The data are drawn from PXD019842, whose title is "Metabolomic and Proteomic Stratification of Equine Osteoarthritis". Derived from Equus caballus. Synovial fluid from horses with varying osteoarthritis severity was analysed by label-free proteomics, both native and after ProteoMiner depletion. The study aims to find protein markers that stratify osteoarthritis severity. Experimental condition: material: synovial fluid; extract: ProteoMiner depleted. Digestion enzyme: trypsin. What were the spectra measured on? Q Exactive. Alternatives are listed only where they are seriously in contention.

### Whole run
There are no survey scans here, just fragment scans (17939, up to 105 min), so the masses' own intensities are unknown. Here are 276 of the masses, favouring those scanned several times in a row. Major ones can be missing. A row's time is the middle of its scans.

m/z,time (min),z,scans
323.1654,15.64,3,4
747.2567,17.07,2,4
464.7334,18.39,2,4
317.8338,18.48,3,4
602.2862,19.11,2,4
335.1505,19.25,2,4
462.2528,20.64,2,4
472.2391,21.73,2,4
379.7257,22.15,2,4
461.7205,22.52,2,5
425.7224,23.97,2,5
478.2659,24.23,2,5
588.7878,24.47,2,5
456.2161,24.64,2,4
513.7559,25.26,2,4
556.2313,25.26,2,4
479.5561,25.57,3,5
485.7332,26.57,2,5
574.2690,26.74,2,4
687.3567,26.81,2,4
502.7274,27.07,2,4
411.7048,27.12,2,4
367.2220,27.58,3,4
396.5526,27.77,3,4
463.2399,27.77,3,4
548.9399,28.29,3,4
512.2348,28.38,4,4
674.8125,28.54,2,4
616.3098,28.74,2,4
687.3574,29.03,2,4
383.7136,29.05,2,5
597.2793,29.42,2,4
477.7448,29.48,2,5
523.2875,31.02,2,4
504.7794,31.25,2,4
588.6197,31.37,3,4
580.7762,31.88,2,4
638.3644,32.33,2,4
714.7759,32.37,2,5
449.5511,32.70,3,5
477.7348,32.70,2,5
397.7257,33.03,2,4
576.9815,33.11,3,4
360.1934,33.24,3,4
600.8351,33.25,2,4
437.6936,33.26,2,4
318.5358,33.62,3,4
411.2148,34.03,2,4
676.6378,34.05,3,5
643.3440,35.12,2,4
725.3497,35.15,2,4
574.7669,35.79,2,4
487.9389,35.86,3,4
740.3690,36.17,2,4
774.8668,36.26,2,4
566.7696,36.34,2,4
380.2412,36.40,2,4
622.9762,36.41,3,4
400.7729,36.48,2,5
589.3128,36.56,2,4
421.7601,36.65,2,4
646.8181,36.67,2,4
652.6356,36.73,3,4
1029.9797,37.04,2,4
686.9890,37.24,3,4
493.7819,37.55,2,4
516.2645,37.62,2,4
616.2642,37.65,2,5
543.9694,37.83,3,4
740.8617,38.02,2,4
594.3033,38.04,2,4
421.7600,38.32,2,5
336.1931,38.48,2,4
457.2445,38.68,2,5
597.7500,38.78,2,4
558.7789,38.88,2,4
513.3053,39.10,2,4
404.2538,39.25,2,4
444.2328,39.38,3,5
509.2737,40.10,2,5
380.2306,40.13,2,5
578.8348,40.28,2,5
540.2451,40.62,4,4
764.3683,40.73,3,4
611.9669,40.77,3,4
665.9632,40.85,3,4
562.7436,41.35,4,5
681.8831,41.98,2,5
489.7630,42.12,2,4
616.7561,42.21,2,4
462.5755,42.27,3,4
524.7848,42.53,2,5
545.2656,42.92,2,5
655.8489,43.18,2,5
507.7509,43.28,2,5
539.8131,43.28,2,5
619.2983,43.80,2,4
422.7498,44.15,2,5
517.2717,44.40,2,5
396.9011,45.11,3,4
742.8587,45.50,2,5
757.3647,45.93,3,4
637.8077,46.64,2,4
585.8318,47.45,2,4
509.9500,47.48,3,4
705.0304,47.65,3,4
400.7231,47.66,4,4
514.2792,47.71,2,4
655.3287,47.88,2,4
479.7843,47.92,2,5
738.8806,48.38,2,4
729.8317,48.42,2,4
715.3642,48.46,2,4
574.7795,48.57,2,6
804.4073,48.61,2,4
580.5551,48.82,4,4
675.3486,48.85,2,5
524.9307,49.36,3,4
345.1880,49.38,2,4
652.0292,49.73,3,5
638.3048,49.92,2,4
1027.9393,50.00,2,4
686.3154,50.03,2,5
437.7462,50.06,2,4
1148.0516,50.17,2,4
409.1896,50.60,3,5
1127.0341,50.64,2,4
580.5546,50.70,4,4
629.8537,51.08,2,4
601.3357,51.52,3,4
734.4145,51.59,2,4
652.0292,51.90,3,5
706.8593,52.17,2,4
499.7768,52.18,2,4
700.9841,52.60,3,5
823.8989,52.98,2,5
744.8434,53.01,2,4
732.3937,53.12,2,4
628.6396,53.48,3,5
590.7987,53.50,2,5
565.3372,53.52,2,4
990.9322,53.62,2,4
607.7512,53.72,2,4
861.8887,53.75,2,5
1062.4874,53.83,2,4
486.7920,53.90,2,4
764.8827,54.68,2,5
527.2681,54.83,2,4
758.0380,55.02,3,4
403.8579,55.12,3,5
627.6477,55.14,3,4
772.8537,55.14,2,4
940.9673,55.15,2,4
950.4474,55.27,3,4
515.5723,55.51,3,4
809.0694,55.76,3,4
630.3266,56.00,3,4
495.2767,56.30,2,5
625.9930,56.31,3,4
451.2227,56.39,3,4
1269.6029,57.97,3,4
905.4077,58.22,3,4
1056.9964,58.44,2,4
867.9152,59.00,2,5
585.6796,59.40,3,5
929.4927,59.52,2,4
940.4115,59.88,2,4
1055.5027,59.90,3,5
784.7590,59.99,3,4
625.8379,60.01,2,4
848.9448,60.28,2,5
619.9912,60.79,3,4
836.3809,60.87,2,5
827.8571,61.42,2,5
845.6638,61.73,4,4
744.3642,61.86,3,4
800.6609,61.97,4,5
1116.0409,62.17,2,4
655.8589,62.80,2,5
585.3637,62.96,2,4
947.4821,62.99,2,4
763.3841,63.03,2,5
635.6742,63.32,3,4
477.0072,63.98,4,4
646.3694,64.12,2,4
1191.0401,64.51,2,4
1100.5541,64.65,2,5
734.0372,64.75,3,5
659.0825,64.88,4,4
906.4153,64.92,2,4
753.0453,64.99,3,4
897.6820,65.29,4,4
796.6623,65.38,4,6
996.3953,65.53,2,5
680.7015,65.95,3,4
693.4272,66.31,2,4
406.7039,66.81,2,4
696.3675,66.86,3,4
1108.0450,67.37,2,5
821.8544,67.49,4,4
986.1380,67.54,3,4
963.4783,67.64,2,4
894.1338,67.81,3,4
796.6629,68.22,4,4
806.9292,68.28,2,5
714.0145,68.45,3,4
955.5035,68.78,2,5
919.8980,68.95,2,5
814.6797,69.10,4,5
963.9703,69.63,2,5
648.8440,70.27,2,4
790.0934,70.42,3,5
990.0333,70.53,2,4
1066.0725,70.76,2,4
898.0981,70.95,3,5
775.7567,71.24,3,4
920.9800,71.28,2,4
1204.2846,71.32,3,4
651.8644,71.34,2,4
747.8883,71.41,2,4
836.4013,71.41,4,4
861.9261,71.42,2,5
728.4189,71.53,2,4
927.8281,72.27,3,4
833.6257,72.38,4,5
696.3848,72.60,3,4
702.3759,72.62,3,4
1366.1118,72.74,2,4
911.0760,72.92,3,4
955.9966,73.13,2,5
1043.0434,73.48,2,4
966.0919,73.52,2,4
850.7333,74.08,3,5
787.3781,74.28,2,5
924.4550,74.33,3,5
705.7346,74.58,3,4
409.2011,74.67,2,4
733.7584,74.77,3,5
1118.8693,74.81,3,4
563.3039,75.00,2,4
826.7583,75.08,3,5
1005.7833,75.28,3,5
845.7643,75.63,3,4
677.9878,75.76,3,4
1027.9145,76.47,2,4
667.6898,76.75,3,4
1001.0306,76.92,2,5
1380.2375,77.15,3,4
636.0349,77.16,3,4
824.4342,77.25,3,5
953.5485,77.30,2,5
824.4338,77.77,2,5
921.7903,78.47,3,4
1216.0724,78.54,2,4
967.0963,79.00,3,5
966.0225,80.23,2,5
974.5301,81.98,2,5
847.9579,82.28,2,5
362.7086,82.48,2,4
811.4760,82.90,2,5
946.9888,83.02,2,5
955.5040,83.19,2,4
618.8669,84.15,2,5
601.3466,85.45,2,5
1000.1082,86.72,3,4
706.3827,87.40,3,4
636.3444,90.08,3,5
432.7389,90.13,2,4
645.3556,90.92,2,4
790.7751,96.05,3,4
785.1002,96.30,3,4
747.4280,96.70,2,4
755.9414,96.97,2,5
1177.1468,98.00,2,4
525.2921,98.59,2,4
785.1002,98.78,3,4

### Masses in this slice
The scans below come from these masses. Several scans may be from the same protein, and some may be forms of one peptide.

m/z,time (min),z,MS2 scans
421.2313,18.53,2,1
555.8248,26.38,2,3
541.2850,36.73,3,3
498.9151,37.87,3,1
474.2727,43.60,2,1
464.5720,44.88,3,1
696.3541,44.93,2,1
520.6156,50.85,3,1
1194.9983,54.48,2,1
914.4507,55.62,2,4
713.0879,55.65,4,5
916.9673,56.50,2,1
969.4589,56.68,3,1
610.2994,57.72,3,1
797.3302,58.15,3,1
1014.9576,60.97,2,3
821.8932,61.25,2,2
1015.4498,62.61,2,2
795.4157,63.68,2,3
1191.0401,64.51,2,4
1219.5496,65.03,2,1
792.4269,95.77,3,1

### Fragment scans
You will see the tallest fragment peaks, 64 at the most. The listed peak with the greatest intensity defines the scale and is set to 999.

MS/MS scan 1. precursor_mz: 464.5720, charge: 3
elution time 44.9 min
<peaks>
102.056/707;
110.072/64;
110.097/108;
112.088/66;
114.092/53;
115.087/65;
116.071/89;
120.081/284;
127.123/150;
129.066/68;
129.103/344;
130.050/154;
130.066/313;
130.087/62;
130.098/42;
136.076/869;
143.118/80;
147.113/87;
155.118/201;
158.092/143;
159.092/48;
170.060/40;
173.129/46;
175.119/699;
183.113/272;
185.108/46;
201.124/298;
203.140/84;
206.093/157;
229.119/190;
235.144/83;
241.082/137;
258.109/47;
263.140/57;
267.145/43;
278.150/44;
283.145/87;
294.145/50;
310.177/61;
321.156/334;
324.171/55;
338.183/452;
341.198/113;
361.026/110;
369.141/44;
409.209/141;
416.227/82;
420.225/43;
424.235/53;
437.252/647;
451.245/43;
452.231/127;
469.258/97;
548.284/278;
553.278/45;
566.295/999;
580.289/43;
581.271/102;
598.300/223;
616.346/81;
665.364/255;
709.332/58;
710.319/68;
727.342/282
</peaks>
Interpreted peaks: 102.06 is immonium E | 112.09 is immonium R-NH3 | 127.12 is a1 | 136.08 is immonium Y | 155.12 is b1 | 158.09 is y1-NH3 | 159.09 is immonium W | 175.12 is y1 | 201.12 is int. EV-CO | 229.12 is int. EV | 235.14 is int. VY-CO | 258.11 is int. QE | 263.14 is int. VY | 321.16 is y2-NH3 | 324.17 is b2-NH3 | 338.18 is y2 | 341.20 is b2 | 420.23 is y3-NH3 | 437.25 is y3 | 451.25 is b3-H2O | 452.23 is b3-NH3 | 469.26 is b3 | 548.28 is y4-H2O | 566.30 is y4 | 580.29 is b4-H2O | 581.27 is b4-NH3 | 598.30 is b4 | 665.36 is y5 | 709.33 is b5-H2O | 710.32 is b5-NH3 | 727.34 is b5
Candidate: [Delta:H(2)C(2)]-KWQEEVEVYR, 90%

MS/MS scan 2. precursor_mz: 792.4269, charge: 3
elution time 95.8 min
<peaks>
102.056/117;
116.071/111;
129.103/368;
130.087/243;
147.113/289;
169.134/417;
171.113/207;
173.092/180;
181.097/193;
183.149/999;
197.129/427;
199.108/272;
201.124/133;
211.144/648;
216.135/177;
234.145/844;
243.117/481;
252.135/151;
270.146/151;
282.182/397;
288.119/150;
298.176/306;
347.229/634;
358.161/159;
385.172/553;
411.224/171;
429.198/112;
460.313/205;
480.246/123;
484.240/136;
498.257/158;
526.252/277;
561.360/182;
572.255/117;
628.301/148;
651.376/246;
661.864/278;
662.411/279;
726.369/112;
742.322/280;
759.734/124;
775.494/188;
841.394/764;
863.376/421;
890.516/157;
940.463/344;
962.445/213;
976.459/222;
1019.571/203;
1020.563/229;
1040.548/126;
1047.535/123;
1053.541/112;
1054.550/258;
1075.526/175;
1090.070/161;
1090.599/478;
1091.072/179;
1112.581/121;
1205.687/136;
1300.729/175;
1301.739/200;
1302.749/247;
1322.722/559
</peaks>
Interpreted peaks: 102.06 is immonium E | 129.10 is y1-H2O | 130.09 is y1-NH3 | 147.11 is y1 | 169.13 is a2 | 197.13 is b2 | 216.14 is y2-H2O | 234.15 is y2 | 252.14 is int. PTA-H2O | 270.15 is int. PTA | 282.18 is int. PLA | 288.12 is int. TAD | 298.18 is b3 | 347.23 is y3 | 358.16 is int. DLE | 385.17 is int. PTAD | 411.22 is int. PLAE | 429.20 is int. ADLE | 460.31 is y4 | 484.24 is b5 | 498.26 is int. PTADL | 526.25 is int. PLAED | 561.36 is y5 | 662.41 is y6 | 726.37 is b7 | 775.49 is y7 | 863.38 is b8 | 890.52 is y8 | 962.45 is b9 | 1019.57 is y9 | 1047.54 is a10 | 1075.53 is b10 | 1090.07 is y20^2 | 1090.60 is y10 | 1300.73 is y12 | 1301.74 is y12 iso1 | 1302.75 is y12 iso2
Candidate: VPTADLEDVLPLAEDITTILSK with a sodium ion in place of a proton (+21.982 Da) (unlocalised), 90%

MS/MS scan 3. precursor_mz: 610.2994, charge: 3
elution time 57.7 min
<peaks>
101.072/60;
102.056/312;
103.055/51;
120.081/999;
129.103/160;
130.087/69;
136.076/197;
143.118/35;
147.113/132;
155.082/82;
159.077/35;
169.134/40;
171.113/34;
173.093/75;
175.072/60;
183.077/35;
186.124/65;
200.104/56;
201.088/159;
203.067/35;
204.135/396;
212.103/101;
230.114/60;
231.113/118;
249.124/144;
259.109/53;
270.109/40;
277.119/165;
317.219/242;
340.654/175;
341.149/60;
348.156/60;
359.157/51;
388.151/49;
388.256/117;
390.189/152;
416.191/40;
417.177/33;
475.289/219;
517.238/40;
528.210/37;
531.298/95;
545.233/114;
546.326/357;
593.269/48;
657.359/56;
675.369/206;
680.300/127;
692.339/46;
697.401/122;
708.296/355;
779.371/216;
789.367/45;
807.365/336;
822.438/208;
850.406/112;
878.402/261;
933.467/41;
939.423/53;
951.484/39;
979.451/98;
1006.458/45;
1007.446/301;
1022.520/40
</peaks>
Interpreted peaks: 102.06 is immonium E | 120.08 is immonium F | 129.10 is y1-H2O | 130.09 is y1-NH3 | 136.08 is immonium Y | 143.12 is int. VA-CO | 147.11 is y1 | 159.08 is int. AS | 171.11 is int. VA | 173.09 is int. AQ[Deamidated]-CO | 175.07 is a2 | 186.12 is y2-H2O | 201.09 is int. AQ[Deamidated] | 203.07 is b2 | 204.14 is y2 | 212.10 is int. ASA-H2O | 230.11 is int. ASA | 249.12 is int. Q[Deamidated]F-CO | 277.12 is int. Q[Deamidated]F | 317.22 is y3 | 348.16 is int. AQ[Deamidated]F | 359.16 is int. EASA | 388.26 is y4 | 416.19 is b4 | 475.29 is y5 | 517.24 is a5 | 528.21 is b5-NH3 | 545.23 is b5 | 546.33 is y6 | 657.36 is y7-H2O | 675.37 is y7 | 680.30 is a6 | 708.30 is b6 | 779.37 is a7 | 807.37 is b7 | 822.44 is y8 | 850.41 is a8 | 878.40 is b8 | 933.47 is y9-H2O | 951.48 is y9 | 979.45 is a9 | 1007.45 is b9 | 1022.52 is y10
Candidate: DSGREYVAQ[Deamidated]FEASALGK, 99%

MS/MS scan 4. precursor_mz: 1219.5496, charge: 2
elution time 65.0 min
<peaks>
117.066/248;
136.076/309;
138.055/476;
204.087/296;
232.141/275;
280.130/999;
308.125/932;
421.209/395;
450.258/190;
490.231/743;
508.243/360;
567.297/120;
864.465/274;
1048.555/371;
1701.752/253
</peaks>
Interpreted peaks: 117.07 is a1 | 136.08 is immonium Y | 280.13 is a2 | 308.13 is b2 | 421.21 is b3 | 490.23 is b4-H2O | 508.24 is b4 | 567.30 is y4 | 864.47 is y7 | 1048.56 is y9
Candidate: [Carbamidomethyl]-SYLSMVGSC[Carbamidomethyl]C[Carbamidomethyl]TSPSPTVC[Carbamidomethyl]FLK, 40%

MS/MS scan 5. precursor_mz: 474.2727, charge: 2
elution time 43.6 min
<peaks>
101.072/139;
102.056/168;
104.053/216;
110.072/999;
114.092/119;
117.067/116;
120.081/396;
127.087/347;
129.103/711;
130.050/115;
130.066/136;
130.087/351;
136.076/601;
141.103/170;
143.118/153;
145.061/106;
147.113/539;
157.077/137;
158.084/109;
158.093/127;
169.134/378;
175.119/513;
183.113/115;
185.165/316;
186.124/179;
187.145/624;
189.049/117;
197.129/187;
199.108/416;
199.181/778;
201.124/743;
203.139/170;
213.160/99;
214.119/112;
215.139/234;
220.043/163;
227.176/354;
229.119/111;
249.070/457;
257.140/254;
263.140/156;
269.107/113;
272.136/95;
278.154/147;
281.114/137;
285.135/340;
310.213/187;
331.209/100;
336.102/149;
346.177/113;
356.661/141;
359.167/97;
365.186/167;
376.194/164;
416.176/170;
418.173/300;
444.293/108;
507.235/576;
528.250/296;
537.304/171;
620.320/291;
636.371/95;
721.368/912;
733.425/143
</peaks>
Interpreted peaks: 104.05 is immonium M | 158.09 is y1-NH3 | 175.12 is y1 | 199.18 is a2 | 227.18 is b2 | 272.14 is y2-NH3 | 310.21 is b3-H2O | 346.18 is int. TIM | 359.17 is y3-NH3 | 376.19 is y3 | 507.24 is y4 | 620.32 is y5 | 721.37 is y6
Candidate: LLTIMSNR, 99%

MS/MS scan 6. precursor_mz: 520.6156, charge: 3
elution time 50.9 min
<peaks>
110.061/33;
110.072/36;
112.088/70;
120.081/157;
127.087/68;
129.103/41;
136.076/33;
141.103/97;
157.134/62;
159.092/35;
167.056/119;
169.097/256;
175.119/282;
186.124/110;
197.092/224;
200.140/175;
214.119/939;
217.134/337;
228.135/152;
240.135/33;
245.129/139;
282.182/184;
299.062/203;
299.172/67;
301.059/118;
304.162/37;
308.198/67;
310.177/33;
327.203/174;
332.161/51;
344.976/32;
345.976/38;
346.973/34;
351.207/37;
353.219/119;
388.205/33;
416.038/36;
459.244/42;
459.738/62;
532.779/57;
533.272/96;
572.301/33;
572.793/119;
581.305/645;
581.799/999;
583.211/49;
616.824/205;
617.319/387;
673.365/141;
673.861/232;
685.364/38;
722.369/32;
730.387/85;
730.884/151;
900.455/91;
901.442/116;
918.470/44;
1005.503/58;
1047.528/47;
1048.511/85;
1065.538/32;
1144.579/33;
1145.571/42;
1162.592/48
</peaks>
Interpreted peaks: 112.09 is immonium R-NH3 | 120.08 is immonium F | 141.10 is int. AP-CO | 169.10 is int. AP | 175.12 is y1 | 186.12 is a2 | 197.09 is b2-NH3 | 200.14 is int. NL-CO | 214.12 is b2 | 217.13 is int. PF-CO | 228.14 is int. NL | 245.13 is int. PF | 282.18 is int. LAP | 299.17 is int. NLA | 304.16 is y2 | 310.18 is b3-NH3 | 327.20 is b3 | 332.16 is int. PFS | 459.74 is y7^2 | 533.27 is y8^2 | 572.79 is y9-H2O^2 | 581.80 is y9^2 | 617.32 is y10^2 | 673.86 is y11^2 | 685.36 is y5-NH3 | 722.37 is y12-NH3^2 | 730.88 is y12^2 | 900.46 is y7-H2O | 901.44 is y7-NH3 | 918.47 is y7 | 1047.53 is y8-H2O | 1048.51 is y8-NH3 | 1065.54 is y8 | 1144.58 is y9-H2O | 1145.57 is y9-NH3 | 1162.59 is y9
Candidate: VNLAPFSEELRQ[Deamidated]R, 90%

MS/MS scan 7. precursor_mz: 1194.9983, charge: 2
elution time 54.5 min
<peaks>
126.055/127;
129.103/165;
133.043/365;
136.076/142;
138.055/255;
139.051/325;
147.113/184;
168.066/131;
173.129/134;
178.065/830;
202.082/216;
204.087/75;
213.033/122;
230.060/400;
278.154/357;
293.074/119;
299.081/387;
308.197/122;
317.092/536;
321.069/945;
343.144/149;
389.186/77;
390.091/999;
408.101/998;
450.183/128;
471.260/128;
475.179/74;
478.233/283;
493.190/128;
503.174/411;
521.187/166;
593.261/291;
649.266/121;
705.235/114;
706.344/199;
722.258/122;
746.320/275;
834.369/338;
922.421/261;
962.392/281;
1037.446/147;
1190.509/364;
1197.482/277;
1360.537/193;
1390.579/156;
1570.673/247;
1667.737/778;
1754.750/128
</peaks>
Interpreted peaks: 129.10 is y1-H2O | 133.04 is a1 | 136.08 is immonium Y | 147.11 is y1 | 202.08 is int. NS | 278.15 is y2 | 293.07 is a2 | 308.20 is int. PPL | 321.07 is b2 | 389.19 is y3-H2O | 390.09 is b3-H2O | 408.10 is b3 | 471.26 is int. PPLY | 478.23 is y4 | 493.19 is a4 | 503.17 is b4-H2O | 521.19 is b4 | 593.26 is y5 | 649.27 is int. PLYC[Carbamidomethyl]D | 705.24 is b6-NH3 | 706.34 is y6 | 722.26 is b6 | 746.32 is int. PPLYC[Carbamidomethyl]D | 834.37 is y14^2 | 922.42 is y8 | 1037.45 is y9 | 1197.48 is y10 | 1360.54 is y11 | 1570.67 is y13 | 1667.74 is y14 | 1754.75 is y15
Candidate: C[Carbamidomethyl]C[Carbamidomethyl]SINSPPLYC[Carbamidomethyl]DSEIDAEMK, 99%

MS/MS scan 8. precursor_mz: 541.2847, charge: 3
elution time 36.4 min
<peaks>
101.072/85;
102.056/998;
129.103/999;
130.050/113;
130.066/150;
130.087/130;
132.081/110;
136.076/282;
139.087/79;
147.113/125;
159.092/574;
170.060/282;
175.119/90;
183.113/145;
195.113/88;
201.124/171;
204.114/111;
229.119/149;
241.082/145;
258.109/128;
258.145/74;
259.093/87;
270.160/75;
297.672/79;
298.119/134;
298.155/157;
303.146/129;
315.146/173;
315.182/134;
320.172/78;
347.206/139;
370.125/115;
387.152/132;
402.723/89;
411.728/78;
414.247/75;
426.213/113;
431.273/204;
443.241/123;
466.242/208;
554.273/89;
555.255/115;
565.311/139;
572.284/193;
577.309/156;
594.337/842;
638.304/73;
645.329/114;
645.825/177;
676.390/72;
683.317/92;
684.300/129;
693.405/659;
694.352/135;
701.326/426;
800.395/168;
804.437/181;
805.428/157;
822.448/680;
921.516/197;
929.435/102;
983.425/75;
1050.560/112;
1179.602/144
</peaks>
Interpreted peaks: 101.07 is immonium Q | 102.06 is immonium E | 129.10 is y1-H2O | 130.09 is y1-NH3 | 136.08 is immonium Y | 147.11 is y1 | 159.09 is immonium W | 201.12 is int. EV-CO | 229.12 is int. EV | 241.08 is int. EE-H2O | 258.11 is int. QE | 258.15 is y2-NH3 | 259.09 is int. EE | 297.67 is y4^2 | 298.16 is b2-NH3 | 315.15 is int. WQ | 315.18 is b2 | 320.17 is int. YR | 347.21 is y5^2 | 387.15 is int. QEE | 402.72 is y6-H2O^2 | 411.73 is y6^2 | 414.25 is y3-NH3 | 426.21 is b3-NH3 | 431.27 is y3 | 443.24 is b3 | 554.27 is b4-H2O | 555.26 is b4-NH3 | 572.28 is b4 | 577.31 is y4-NH3 | 594.34 is y4 | 645.33 is y10-H2O^2 | 645.83 is y10-NH3^2 | 683.32 is b5-H2O | 684.30 is b5-NH3 | 693.41 is y5 | 701.33 is b5 | 800.40 is b6 | 804.44 is y6-H2O | 805.43 is y6-NH3 | 822.45 is y6 | 921.52 is y7 | 929.44 is b7 | 1050.56 is y8 | 1179.60 is y9
Candidate: KWQEEVEVYRQK, 99%

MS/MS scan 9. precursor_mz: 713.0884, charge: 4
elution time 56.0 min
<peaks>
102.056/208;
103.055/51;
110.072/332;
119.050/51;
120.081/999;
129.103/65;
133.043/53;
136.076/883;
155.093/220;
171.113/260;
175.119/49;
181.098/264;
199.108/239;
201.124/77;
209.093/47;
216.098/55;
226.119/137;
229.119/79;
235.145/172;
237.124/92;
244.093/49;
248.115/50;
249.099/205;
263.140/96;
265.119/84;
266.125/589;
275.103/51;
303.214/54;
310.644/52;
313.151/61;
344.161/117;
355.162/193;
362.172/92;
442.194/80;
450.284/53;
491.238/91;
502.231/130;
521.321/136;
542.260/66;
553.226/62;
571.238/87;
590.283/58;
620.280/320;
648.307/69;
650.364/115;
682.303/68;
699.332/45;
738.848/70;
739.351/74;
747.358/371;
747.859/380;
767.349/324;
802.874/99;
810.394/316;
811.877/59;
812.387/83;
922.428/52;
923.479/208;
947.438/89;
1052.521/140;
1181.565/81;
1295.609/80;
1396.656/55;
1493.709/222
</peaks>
Interpreted peaks: 102.06 is immonium E | 110.07 is immonium H | 120.08 is immonium F | 129.10 is y1-H2O | 133.04 is immonium C(cam) | 136.08 is immonium Y | 171.11 is int. PT-CO | 181.10 is int. PT-H2O | 199.11 is int. PT | 201.12 is int. VE-CO | 216.10 is int. TN | 226.12 is int. QP | 229.12 is int. VE | 235.15 is int. YV-CO | 237.12 is int. TY-CO | 244.09 is int. NE | 248.12 is b2-H2O | 249.10 is b2-NH3 | 263.14 is int. YV | 265.12 is int. TY | 266.13 is b2 | 303.21 is y2 | 310.64 is b5^2 | 313.15 is int. PTN | 344.16 is int. PTY-H2O | 355.16 is int. PQE | 362.17 is int. PTY | 442.19 is int. EPTN | 450.28 is y3 | 491.24 is b4 | 502.23 is int. PQEF | 521.32 is y4 | 571.24 is int. PTNEE | 590.28 is int. PTYVE | 620.28 is b5 | 648.31 is y10^2 | 650.36 is y5 | 738.85 is y12-NH3^2 | 739.35 is a6 | 747.36 is y12^2 | 747.86 is y12^2 iso1 | 767.35 is b6 | 802.87 is y13-H2O^2 | 810.39 is y6 | 811.88 is y13^2 | 923.48 is y7 | 947.44 is b8-H2O | 1052.52 is y8 | 1181.57 is y9 | 1295.61 is y10 | 1396.66 is y11 | 1493.71 is y12
Candidate: HQPQEFPTYVEPTNEEIC[Carbamidomethyl]EAFRK, 99%

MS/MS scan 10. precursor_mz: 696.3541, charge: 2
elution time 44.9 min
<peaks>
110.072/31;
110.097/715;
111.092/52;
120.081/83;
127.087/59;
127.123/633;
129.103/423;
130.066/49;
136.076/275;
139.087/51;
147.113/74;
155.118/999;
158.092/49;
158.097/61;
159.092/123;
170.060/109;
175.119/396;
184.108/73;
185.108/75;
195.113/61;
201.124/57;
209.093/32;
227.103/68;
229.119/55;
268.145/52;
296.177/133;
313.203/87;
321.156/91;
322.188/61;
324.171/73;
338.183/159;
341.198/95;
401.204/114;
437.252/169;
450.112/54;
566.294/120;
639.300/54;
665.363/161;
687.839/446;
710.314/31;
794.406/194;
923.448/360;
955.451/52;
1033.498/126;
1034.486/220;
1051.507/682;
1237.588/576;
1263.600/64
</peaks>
The same neutral mass as scan 1, at another charge and at about the same time. Recurring here: that scan's b1, b2, y1, y2, y3, y4 and y5.
Interpreted peaks: 127.12 is a1 | 136.08 is immonium Y | 155.12 is b1 | 158.09 is y1-NH3 | 159.09 is immonium W | 175.12 is y1 | 201.12 is int. EV-CO | 229.12 is int. EV | 313.20 is a2 | 321.16 is y2-NH3 | 324.17 is b2-NH3 | 338.18 is y2 | 341.20 is b2 | 437.25 is y3 | 566.29 is y4 | 665.36 is y5 | 687.84 is parent-NH3^2 | 710.31 is b5-NH3 | 794.41 is y6 | 923.45 is y7 | 955.45 is b7 | 1033.50 is y8-H2O | 1034.49 is y8-NH3 | 1051.51 is y8 | 1237.59 is y9
Candidate: [Delta:H(2)C(2)]-KWQEEVEVYR, 90%

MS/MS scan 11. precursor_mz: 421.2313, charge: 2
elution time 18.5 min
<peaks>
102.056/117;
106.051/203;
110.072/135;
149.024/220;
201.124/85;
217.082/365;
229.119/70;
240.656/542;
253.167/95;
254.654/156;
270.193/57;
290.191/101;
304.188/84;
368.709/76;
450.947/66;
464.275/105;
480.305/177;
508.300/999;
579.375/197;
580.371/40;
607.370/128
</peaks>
Interpreted peaks: 102.06 is immonium E | 106.05 is y1 | 110.07 is immonium H | 201.12 is int. VE-CO | 217.08 is y2-H2O | 229.12 is int. VE | 253.17 is b2-NH3 | 254.65 is b4^2 | 270.19 is b2 | 304.19 is b5^2 | 368.71 is b6^2 | 480.31 is a4 | 508.30 is b4 | 579.38 is a5 | 607.37 is b5
Candidate: LRTHVES, 95%

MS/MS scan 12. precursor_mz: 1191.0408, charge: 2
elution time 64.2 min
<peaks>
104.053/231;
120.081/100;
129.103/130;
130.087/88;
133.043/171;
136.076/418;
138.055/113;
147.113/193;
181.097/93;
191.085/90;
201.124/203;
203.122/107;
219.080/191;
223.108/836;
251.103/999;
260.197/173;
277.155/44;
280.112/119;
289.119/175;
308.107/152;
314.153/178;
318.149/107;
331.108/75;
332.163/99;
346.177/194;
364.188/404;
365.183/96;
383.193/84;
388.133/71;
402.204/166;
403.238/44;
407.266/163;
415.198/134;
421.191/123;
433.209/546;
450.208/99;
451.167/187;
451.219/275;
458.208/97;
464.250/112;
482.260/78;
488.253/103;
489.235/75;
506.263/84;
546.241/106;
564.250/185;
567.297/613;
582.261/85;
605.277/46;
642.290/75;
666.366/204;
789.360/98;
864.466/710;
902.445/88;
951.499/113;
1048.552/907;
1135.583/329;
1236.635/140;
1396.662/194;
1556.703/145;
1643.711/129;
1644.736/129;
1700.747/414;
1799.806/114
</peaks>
Interpreted peaks: 104.05 is immonium M | 120.08 is immonium F | 129.10 is y1-H2O | 130.09 is y1-NH3 | 133.04 is immonium C(cam) | 136.08 is immonium Y | 147.11 is y1 | 191.09 is int. SM-CO | 201.12 is int. LS | 219.08 is int. SM | 223.11 is a2 | 251.10 is b2 | 260.20 is y2 | 277.16 is int. YL | 280.11 is int. C[Carbamidomethyl]F-CO | 308.11 is int. C[Carbamidomethyl]F | 314.15 is int. LSM-H2O | 318.15 is int. SMV | 332.16 is int. LSM | 346.18 is b3-H2O | 364.19 is b3 | 383.19 is int. PSPT | 407.27 is y3 | 421.19 is int. C[Carbamidomethyl]FL | 433.21 is b4-H2O | 451.22 is b4 | 458.21 is int. PTVC[Carbamidomethyl] | 482.26 is int. PSPTV | 564.25 is b5-H2O | 567.30 is y4 | 582.26 is b5 | 605.28 is int. PTVC[Carbamidomethyl]F | 642.29 is int. PSPTVC[Carbamidomethyl] | 666.37 is y5 | 864.47 is y7 | 951.50 is y8 | 1048.55 is y9 | 1135.58 is y10 | 1236.64 is y11 | 1396.66 is y12 | 1556.70 is y13 | 1700.75 is y15 | 1799.81 is y16
Candidate: SYLSMVGSC[Carbamidomethyl]C[Carbamidomethyl]TSPSPTVC[Carbamidomethyl]FLK, 99%

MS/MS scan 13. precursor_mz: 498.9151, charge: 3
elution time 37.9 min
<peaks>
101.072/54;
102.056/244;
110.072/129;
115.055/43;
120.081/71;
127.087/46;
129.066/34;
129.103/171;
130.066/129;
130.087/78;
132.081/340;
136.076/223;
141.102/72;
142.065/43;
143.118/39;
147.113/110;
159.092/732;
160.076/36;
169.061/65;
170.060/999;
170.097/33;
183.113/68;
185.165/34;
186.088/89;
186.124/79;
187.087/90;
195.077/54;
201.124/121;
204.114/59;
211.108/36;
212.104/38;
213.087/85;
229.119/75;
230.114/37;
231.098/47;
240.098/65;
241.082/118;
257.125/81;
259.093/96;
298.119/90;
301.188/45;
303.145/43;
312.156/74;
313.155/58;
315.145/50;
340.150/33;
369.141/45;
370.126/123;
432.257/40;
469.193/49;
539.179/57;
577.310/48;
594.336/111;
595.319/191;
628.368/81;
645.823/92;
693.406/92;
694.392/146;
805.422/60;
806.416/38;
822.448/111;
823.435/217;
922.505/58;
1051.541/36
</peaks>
Interpreted peaks: 101.07 is immonium Q | 102.06 is immonium E | 129.10 is y1-H2O | 130.07 is y2-NH3^2 | 130.09 is y1-NH3 | 136.08 is immonium Y | 147.11 is y1 | 159.09 is immonium W | 298.12 is b2-NH3 | 315.15 is b2 | 432.26 is y3 | 577.31 is y4-H2O | 595.32 is y4 | 645.82 is y10-H2O^2 | 694.39 is y5 | 805.42 is y6-H2O | 806.42 is y6-NH3 | 823.44 is y6 | 922.51 is y7 | 1051.54 is y8
Candidate: WQEEVEVYRQ[Deamidated]K, 95%

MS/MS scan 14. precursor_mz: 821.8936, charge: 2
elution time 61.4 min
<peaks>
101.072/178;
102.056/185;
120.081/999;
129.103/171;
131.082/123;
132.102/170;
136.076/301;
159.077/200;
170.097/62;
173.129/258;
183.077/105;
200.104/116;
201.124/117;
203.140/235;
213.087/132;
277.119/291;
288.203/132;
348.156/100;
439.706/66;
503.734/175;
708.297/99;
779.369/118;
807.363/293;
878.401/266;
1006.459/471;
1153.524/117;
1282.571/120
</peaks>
Relative to scan 3, the neutral mass is about 186.10 Da lighter. The peaks in common include that scan's b6, b7 and b8.
Interpreted peaks: 101.07 is immonium Q | 102.06 is immonium E | 120.08 is immonium F | 131.08 is int. AS-CO | 132.10 is y1 | 136.08 is immonium Y | 159.08 is int. AS | 200.10 is int. AQ | 203.14 is y2 | 277.12 is int. FE | 348.16 is int. FEA | 439.71 is b8^2 | 503.73 is b9^2 | 708.30 is b6 | 779.37 is a7 | 807.36 is b7 | 878.40 is b8 | 1006.46 is b9 | 1153.52 is b10 | 1282.57 is b11
Candidate: DSGREYVAQFEASAL, 99%

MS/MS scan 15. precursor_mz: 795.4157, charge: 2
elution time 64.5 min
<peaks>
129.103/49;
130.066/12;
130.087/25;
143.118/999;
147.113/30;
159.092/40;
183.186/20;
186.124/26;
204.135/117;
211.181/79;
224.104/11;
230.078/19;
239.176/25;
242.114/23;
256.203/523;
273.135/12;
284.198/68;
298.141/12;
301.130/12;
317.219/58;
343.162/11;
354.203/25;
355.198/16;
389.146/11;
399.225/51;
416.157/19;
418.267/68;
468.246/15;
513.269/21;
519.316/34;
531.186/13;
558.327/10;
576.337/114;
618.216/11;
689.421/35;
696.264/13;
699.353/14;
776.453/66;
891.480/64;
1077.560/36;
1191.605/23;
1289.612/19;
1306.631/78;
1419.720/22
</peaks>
Interpreted peaks: 129.10 is y1-H2O | 130.09 is y1-NH3 | 143.12 is a1 | 147.11 is y1 | 159.09 is immonium W | 186.12 is y2-H2O | 204.14 is y2 | 230.08 is int. DN | 256.20 is a2 | 273.14 is int. NW-CO | 284.20 is b2 | 301.13 is int. NW | 317.22 is y3 | 343.16 is int. LDN | 389.15 is int. WDS | 399.23 is b3 | 416.16 is int. DNW | 418.27 is y4 | 513.27 is b4 | 519.32 is y5 | 531.19 is int. DNWD | 558.33 is y6-H2O | 576.34 is y6 | 689.42 is y7 | 699.35 is b5 | 776.45 is y8 | 891.48 is y9 | 1077.56 is y10 | 1191.61 is y11 | 1289.61 is y12-NH3 | 1306.63 is y12 | 1419.72 is y13
Candidate: [Carbamidomethyl]-LLDNWDSLGTTLGK, 90%

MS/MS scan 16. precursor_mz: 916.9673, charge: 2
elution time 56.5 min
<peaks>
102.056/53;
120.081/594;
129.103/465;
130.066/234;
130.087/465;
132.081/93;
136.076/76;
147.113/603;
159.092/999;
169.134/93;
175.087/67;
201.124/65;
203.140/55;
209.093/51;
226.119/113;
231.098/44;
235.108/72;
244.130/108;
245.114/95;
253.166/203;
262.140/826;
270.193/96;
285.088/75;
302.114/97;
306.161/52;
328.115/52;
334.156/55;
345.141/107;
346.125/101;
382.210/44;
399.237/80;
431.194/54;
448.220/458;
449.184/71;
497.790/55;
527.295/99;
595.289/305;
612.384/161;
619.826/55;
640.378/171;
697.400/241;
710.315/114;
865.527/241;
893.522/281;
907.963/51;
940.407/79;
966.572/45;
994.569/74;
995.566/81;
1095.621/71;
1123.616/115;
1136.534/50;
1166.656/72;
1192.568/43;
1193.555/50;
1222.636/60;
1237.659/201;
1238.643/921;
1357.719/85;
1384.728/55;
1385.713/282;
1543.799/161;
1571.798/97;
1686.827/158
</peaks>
Interpreted peaks: 102.06 is immonium E | 120.08 is immonium F | 129.10 is y1-H2O | 130.09 is y1-NH3 | 147.11 is y1 | 159.09 is immonium W | 201.12 is int. VT | 231.10 is int. TQ[Deamidated] | 244.13 is y2-H2O | 245.11 is y2-NH3 | 253.17 is b2-NH3 | 262.14 is y2 | 270.19 is b2 | 302.11 is int. WD | 306.16 is int. FW-CO | 328.12 is int. TQ[Deamidated]D-H2O | 334.16 is int. FW | 346.13 is int. TQ[Deamidated]D | 382.21 is b3-NH3 | 399.24 is b3 | 431.19 is y3-NH3 | 448.22 is y3 | 449.18 is int. DFW | 497.79 is b9^2 | 527.30 is b4 | 595.29 is y4 | 612.38 is a5 | 619.83 is b11^2 | 640.38 is b5 | 697.40 is b6 | 710.32 is y5 | 865.53 is a8 | 893.52 is b8 | 907.96 is parent-H2O^2 | 940.41 is y7 | 966.57 is a9 | 994.57 is b9 | 995.57 is b9 iso1 | 1095.62 is a10 | 1123.62 is b10 | 1136.53 is y9 | 1193.56 is y10 | 1238.64 is b11 | 1357.72 is a12 | 1385.71 is b12 | 1543.80 is a13 | 1571.80 is b13 | 1686.83 is b14
Candidate: LREQLGPVTQ[Deamidated]DFWDK, 99%

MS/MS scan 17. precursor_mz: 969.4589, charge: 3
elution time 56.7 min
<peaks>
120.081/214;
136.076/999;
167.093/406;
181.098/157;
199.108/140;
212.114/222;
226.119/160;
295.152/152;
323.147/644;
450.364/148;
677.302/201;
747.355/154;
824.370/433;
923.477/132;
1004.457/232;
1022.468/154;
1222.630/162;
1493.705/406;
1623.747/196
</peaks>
Interpreted peaks: 120.08 is immonium F | 136.08 is immonium Y | 167.09 is a1 | 181.10 is int. PT-H2O | 199.11 is int. PT | 226.12 is int. QP | 295.15 is a2 | 323.15 is b2 | 677.30 is b5 | 747.36 is y12^2 | 824.37 is b6 | 923.48 is y7 | 1004.46 is b8-H2O | 1022.47 is b8 | 1493.71 is y12
Candidate: [Carbamidomethyl]-HQPQEFPTYVEPTNEEIC[Carbamidomethyl]EAFRK, 30% / H[Carbamidomethyl]QPQEFPTYVEPTNEEIC[Carbamidomethyl]EAFRK, 10%
The site of the modification is ambiguous.

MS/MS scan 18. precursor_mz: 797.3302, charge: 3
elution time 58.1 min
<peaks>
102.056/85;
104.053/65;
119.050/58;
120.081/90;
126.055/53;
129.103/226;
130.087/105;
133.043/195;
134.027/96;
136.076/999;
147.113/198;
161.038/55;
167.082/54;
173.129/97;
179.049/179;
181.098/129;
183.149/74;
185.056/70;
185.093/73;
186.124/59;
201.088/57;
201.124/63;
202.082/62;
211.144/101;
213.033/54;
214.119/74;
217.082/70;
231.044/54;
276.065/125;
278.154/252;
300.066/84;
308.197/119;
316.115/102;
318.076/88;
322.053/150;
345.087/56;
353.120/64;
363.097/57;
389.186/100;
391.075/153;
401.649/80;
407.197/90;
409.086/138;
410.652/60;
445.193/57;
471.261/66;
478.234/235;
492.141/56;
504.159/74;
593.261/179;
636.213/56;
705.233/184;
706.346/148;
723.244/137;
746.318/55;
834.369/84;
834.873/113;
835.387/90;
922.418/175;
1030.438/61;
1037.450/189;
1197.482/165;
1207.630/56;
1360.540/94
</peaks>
Interpreted peaks: no assignments
Candidate: no confident match

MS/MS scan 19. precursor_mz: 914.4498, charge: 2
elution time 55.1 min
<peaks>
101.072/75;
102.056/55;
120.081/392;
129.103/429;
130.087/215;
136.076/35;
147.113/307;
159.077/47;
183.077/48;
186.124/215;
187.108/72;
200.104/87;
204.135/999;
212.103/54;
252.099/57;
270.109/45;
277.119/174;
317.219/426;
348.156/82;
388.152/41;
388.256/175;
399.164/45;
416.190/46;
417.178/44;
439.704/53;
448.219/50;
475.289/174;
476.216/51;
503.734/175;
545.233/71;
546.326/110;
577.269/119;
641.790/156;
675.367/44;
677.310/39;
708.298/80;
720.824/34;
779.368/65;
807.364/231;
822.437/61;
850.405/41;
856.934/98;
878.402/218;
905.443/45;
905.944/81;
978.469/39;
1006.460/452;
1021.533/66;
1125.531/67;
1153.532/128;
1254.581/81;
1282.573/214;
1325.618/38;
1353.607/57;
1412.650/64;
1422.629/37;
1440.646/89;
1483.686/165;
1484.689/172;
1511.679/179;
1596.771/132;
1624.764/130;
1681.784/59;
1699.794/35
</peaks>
Relative to scan 3, this peptide measures about 0.99 Da lighter. Shared peaks include scan 3's y1, y2, y3, y4, y5, y6, y7 and y8. Shifted by that mass: scan 3's b9 to 1006.46, y10 to 1021.53.
Interpreted peaks: 101.07 is immonium Q | 102.06 is immonium E | 120.08 is immonium F | 129.10 is y1-H2O | 130.09 is y1-NH3 | 136.08 is immonium Y | 147.11 is y1 | 159.08 is int. AS | 186.12 is y2-H2O | 187.11 is y2-NH3 | 200.10 is int. AQ | 204.14 is y2 | 277.12 is int. FE | 317.22 is y3 | 348.16 is int. FEA | 388.26 is y4 | 399.16 is b4-NH3 | 416.19 is b4 | 439.70 is b8^2 | 475.29 is y5 | 476.22 is int. AQFE | 503.73 is b9^2 | 545.23 is b5 | 546.33 is y6 | 577.27 is b10^2 | 641.79 is b11^2 | 675.37 is y7 | 677.31 is b12^2 | 708.30 is b6 | 720.82 is b13^2 | 779.37 is a7 | 807.36 is b7 | 822.44 is y8 | 850.41 is a8 | 856.93 is y16^2 | 878.40 is b8 | 905.44 is parent-H2O^2 | 905.94 is parent-NH3^2 | 978.47 is a9 | 1006.46 is b9 | 1021.53 is y10 | 1125.53 is a10 | 1153.53 is b10 | 1254.58 is a11 | 1282.57 is b11 | 1325.62 is a12 | 1353.61 is b12 | 1412.65 is a13 | 1422.63 is b13-H2O | 1440.65 is b13 | 1483.69 is a14 | 1484.69 is a14 iso1 | 1511.68 is b14 | 1596.77 is a15 | 1624.76 is b15 | 1681.78 is b16
Candidate: DSGREYVAQFEASALGK, 99%

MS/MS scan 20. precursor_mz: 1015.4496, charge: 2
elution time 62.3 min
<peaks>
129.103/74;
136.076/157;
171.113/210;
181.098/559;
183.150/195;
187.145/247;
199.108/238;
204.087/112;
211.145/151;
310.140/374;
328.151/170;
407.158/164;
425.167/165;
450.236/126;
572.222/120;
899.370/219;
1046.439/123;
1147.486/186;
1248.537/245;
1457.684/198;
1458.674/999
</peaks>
Interpreted peaks: 171.11 is int. PT-CO | 181.10 is int. PT-H2O | 183.15 is int. PL-CO | 199.11 is int. PT | 211.15 is int. PL | 310.14 is int. PTE-H2O | 328.15 is int. PTE | 425.17 is b4-H2O | 572.22 is b5 | 899.37 is y8 | 1046.44 is y9 | 1147.49 is y10 | 1248.54 is y11 | 1458.67 is y13
Candidate: EDPTEPLTTFSQ[Deamidated]FGSC[Carbamidomethyl]GR, 80%

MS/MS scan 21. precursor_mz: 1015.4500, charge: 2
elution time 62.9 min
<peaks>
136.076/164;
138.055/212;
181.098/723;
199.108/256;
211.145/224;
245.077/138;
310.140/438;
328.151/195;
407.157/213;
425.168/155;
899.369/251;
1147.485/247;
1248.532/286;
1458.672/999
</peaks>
Interpreted peaks: 181.10 is int. PT-H2O | 199.11 is int. PT | 211.15 is int. PL | 245.08 is b2 | 310.14 is int. PTE-H2O | 328.15 is int. PTE | 425.17 is b4-H2O | 899.37 is y8 | 1147.49 is y10 | 1248.53 is y11 | 1458.67 is y13
Candidate: EDPTEPLTTFSQ[Deamidated]FGSC[Carbamidomethyl]GR, 80%

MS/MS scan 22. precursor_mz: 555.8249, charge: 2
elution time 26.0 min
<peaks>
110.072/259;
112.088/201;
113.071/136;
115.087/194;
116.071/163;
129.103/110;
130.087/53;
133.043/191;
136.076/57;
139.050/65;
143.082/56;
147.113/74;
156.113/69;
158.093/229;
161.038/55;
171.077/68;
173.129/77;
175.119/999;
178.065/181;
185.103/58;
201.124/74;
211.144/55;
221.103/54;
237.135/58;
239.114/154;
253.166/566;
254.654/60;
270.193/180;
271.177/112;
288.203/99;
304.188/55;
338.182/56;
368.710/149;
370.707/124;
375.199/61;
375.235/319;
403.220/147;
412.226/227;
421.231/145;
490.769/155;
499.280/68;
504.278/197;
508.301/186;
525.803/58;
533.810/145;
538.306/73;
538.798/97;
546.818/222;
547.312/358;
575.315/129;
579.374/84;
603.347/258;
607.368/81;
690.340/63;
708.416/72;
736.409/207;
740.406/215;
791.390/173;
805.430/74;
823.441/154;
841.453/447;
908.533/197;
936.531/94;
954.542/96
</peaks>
Against scan 11, this peptide measures about 269.19 Da heavier. Recurring here: scan 11's b2, b4, b4^2, b5, b5^2 and b6^2. Shifted by that mass: scan 11's y1 to 375.24 (y3 here).
Interpreted peaks: 110.07 is immonium H | 112.09 is immonium R-NH3 | 158.09 is y1-NH3 | 173.13 is int. SL-CO | 175.12 is y1 | 201.12 is int. SL | 221.10 is int. TH-H2O | 237.14 is int. HV | 239.11 is int. TH | 253.17 is b2-NH3 | 254.65 is b4^2 | 270.19 is b2 | 271.18 is y2-NH3 | 288.20 is y2 | 304.19 is b5^2 | 338.18 is int. THV | 368.71 is b6^2 | 370.71 is y6^2 | 375.24 is y3 | 403.22 is b7-H2O^2 | 412.23 is b7^2 | 421.23 is y7^2 | 490.77 is y8-NH3^2 | 499.28 is y8^2 | 504.28 is y4 | 508.30 is b4 | 546.82 is parent-H2O^2 | 547.31 is parent-NH3^2 | 579.37 is a5 | 603.35 is y5 | 607.37 is b5 | 708.42 is a6 | 736.41 is b6 | 740.41 is y6 | 805.43 is b7-H2O | 823.44 is b7 | 841.45 is y7 | 908.53 is a8 | 936.53 is b8
Candidate: LRTHVESLR, 99%
Apparently also in the isolation window: C[Carbamidomethyl]C[Carbamidomethyl]TDSLAER [z=2] - 375.20 is y3 | 575.32 is y5 | 690.34 is y6 | 791.39 is y7

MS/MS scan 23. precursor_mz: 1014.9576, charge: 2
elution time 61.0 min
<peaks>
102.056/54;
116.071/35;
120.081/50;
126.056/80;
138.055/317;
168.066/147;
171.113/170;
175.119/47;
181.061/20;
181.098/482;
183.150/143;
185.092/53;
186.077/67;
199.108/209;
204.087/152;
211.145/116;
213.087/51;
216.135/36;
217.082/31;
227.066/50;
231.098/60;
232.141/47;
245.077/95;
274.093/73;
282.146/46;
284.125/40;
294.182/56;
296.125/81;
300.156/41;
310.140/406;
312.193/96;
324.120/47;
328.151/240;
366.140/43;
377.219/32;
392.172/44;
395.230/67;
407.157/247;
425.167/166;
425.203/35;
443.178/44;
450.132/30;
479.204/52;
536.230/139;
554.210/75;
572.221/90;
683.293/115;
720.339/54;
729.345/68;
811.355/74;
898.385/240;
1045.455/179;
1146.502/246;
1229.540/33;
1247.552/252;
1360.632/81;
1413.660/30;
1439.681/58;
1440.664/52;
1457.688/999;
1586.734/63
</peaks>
Interpreted peaks: 102.06 is a1 | 120.08 is immonium F | 171.11 is int. PT-CO | 175.12 is y1 | 181.10 is int. PT-H2O | 183.15 is int. PL-CO | 185.09 is int. DP-CO | 199.11 is int. PT | 211.15 is int. PL | 213.09 is int. DP | 217.08 is a2 | 227.07 is b2-H2O | 231.10 is int. TE | 232.14 is y2 | 245.08 is b2 | 294.18 is int. PLT-H2O | 310.14 is int. PTE-H2O | 312.19 is int. PLT | 324.12 is b3-H2O | 328.15 is int. PTE | 392.17 is y3 | 425.17 is b4-H2O | 425.20 is int. PTEP | 443.18 is b4 | 479.20 is y4 | 536.23 is y5 | 554.21 is b5-H2O | 572.22 is b5 | 683.29 is y6 | 720.34 is y13-H2O^2 | 729.35 is y13^2 | 811.36 is y7 | 898.39 is y8 | 1045.46 is y9 | 1146.50 is y10 | 1229.54 is y11-H2O | 1247.55 is y11 | 1360.63 is y12 | 1439.68 is y13-H2O | 1440.66 is y13-NH3 | 1457.69 is y13 | 1586.73 is y14
Candidate: EDPTEPLTTFSQFGSC[Carbamidomethyl]GR, 99%

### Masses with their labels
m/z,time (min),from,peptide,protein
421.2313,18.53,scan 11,LRTHVES,APOA1
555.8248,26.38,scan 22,LRTHVESLR,APOA1
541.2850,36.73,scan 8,KWQEEVEVYRQK,APOA1
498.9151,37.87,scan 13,WQEEVEVYRQ[Deamidated]K,APOA1
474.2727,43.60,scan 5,LLTIMSNR,Vitamin D-binding protein (F6T0P6)
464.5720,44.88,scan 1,[Delta:H(2)C(2)]-KWQEEVEVYR,APOA1
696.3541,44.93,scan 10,[Delta:H(2)C(2)]-KWQEEVEVYR,APOA1
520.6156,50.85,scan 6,VNLAPFSEELRQ[Deamidated]R,APOA1
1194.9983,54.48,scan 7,C[Carbamidomethyl]C[Carbamidomethyl]SINSPPLYC[Carbamidomethyl]DSEIDAEMK,Vitamin D-binding protein (F6T0P6)
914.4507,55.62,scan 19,DSGREYVAQFEASALGK,APOA1
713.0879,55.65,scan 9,HQPQEFPTYVEPTNEEIC[Carbamidomethyl]EAFRK,Vitamin D-binding protein (F6T0P6)
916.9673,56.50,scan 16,LREQLGPVTQ[Deamidated]DFWDK,APOA1
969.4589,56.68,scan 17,[Carbamidomethyl]-HQPQEFPTYVEPTNEEIC[Carbamidomethyl]EAFRK (only a guess),"Vitamin D-binding protein (F6T0P6), if the peptide is right"
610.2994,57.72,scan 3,DSGREYVAQ[Deamidated]FEASALGK,APOA1
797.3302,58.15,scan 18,unlabelled,-
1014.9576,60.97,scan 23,EDPTEPLTTFSQFGSC[Carbamidomethyl]GR,HABP2
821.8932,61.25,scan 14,DSGREYVAQFEASAL,APOA1
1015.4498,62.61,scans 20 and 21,EDPTEPLTTFSQ[Deamidated]FGSC[Carbamidomethyl]GR (uncertain),"HABP2, if the peptide is right"
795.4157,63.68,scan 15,[Carbamidomethyl]-LLDNWDSLGTTLGK,APOA1
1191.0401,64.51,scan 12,SYLSMVGSC[Carbamidomethyl]C[Carbamidomethyl]TSPSPTVC[Carbamidomethyl]FLK,Vitamin D-binding protein (F6T0P6)
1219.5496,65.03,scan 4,[Carbamidomethyl]-SYLSMVGSC[Carbamidomethyl]C[Carbamidomethyl]TSPSPTVC[Carbamidomethyl]FLK (only a guess),"Vitamin D-binding protein (F6T0P6), if the peptide is right"
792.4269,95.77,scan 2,"VPTADLEDVLPLAEDITTILSK, carrying a sodium ion in place of a proton (+21.982 Da) at an undetermined site",Vitamin D-binding protein (F6T0P6)

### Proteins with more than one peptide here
- Scans 1, 3, 6, 8, 10, 11, 13, 14, 15, 16, 19 and 22: 10 peptides of Apolipoprotein A-I (APOA1, A0A9L0RR06). These scans cover residues 47-63, 69-97, 130-141 and 160-181 of its 251 residues.
- Scans 2, 5, 7, 9 and 12: 5 peptides of Vitamin D-binding protein (GC, F6T0P6). These scans cover residues 142-164, 195-215, 225-232, 257-278 and 466-485 of its 488 residues. Scans 4 and 17 may belong here too.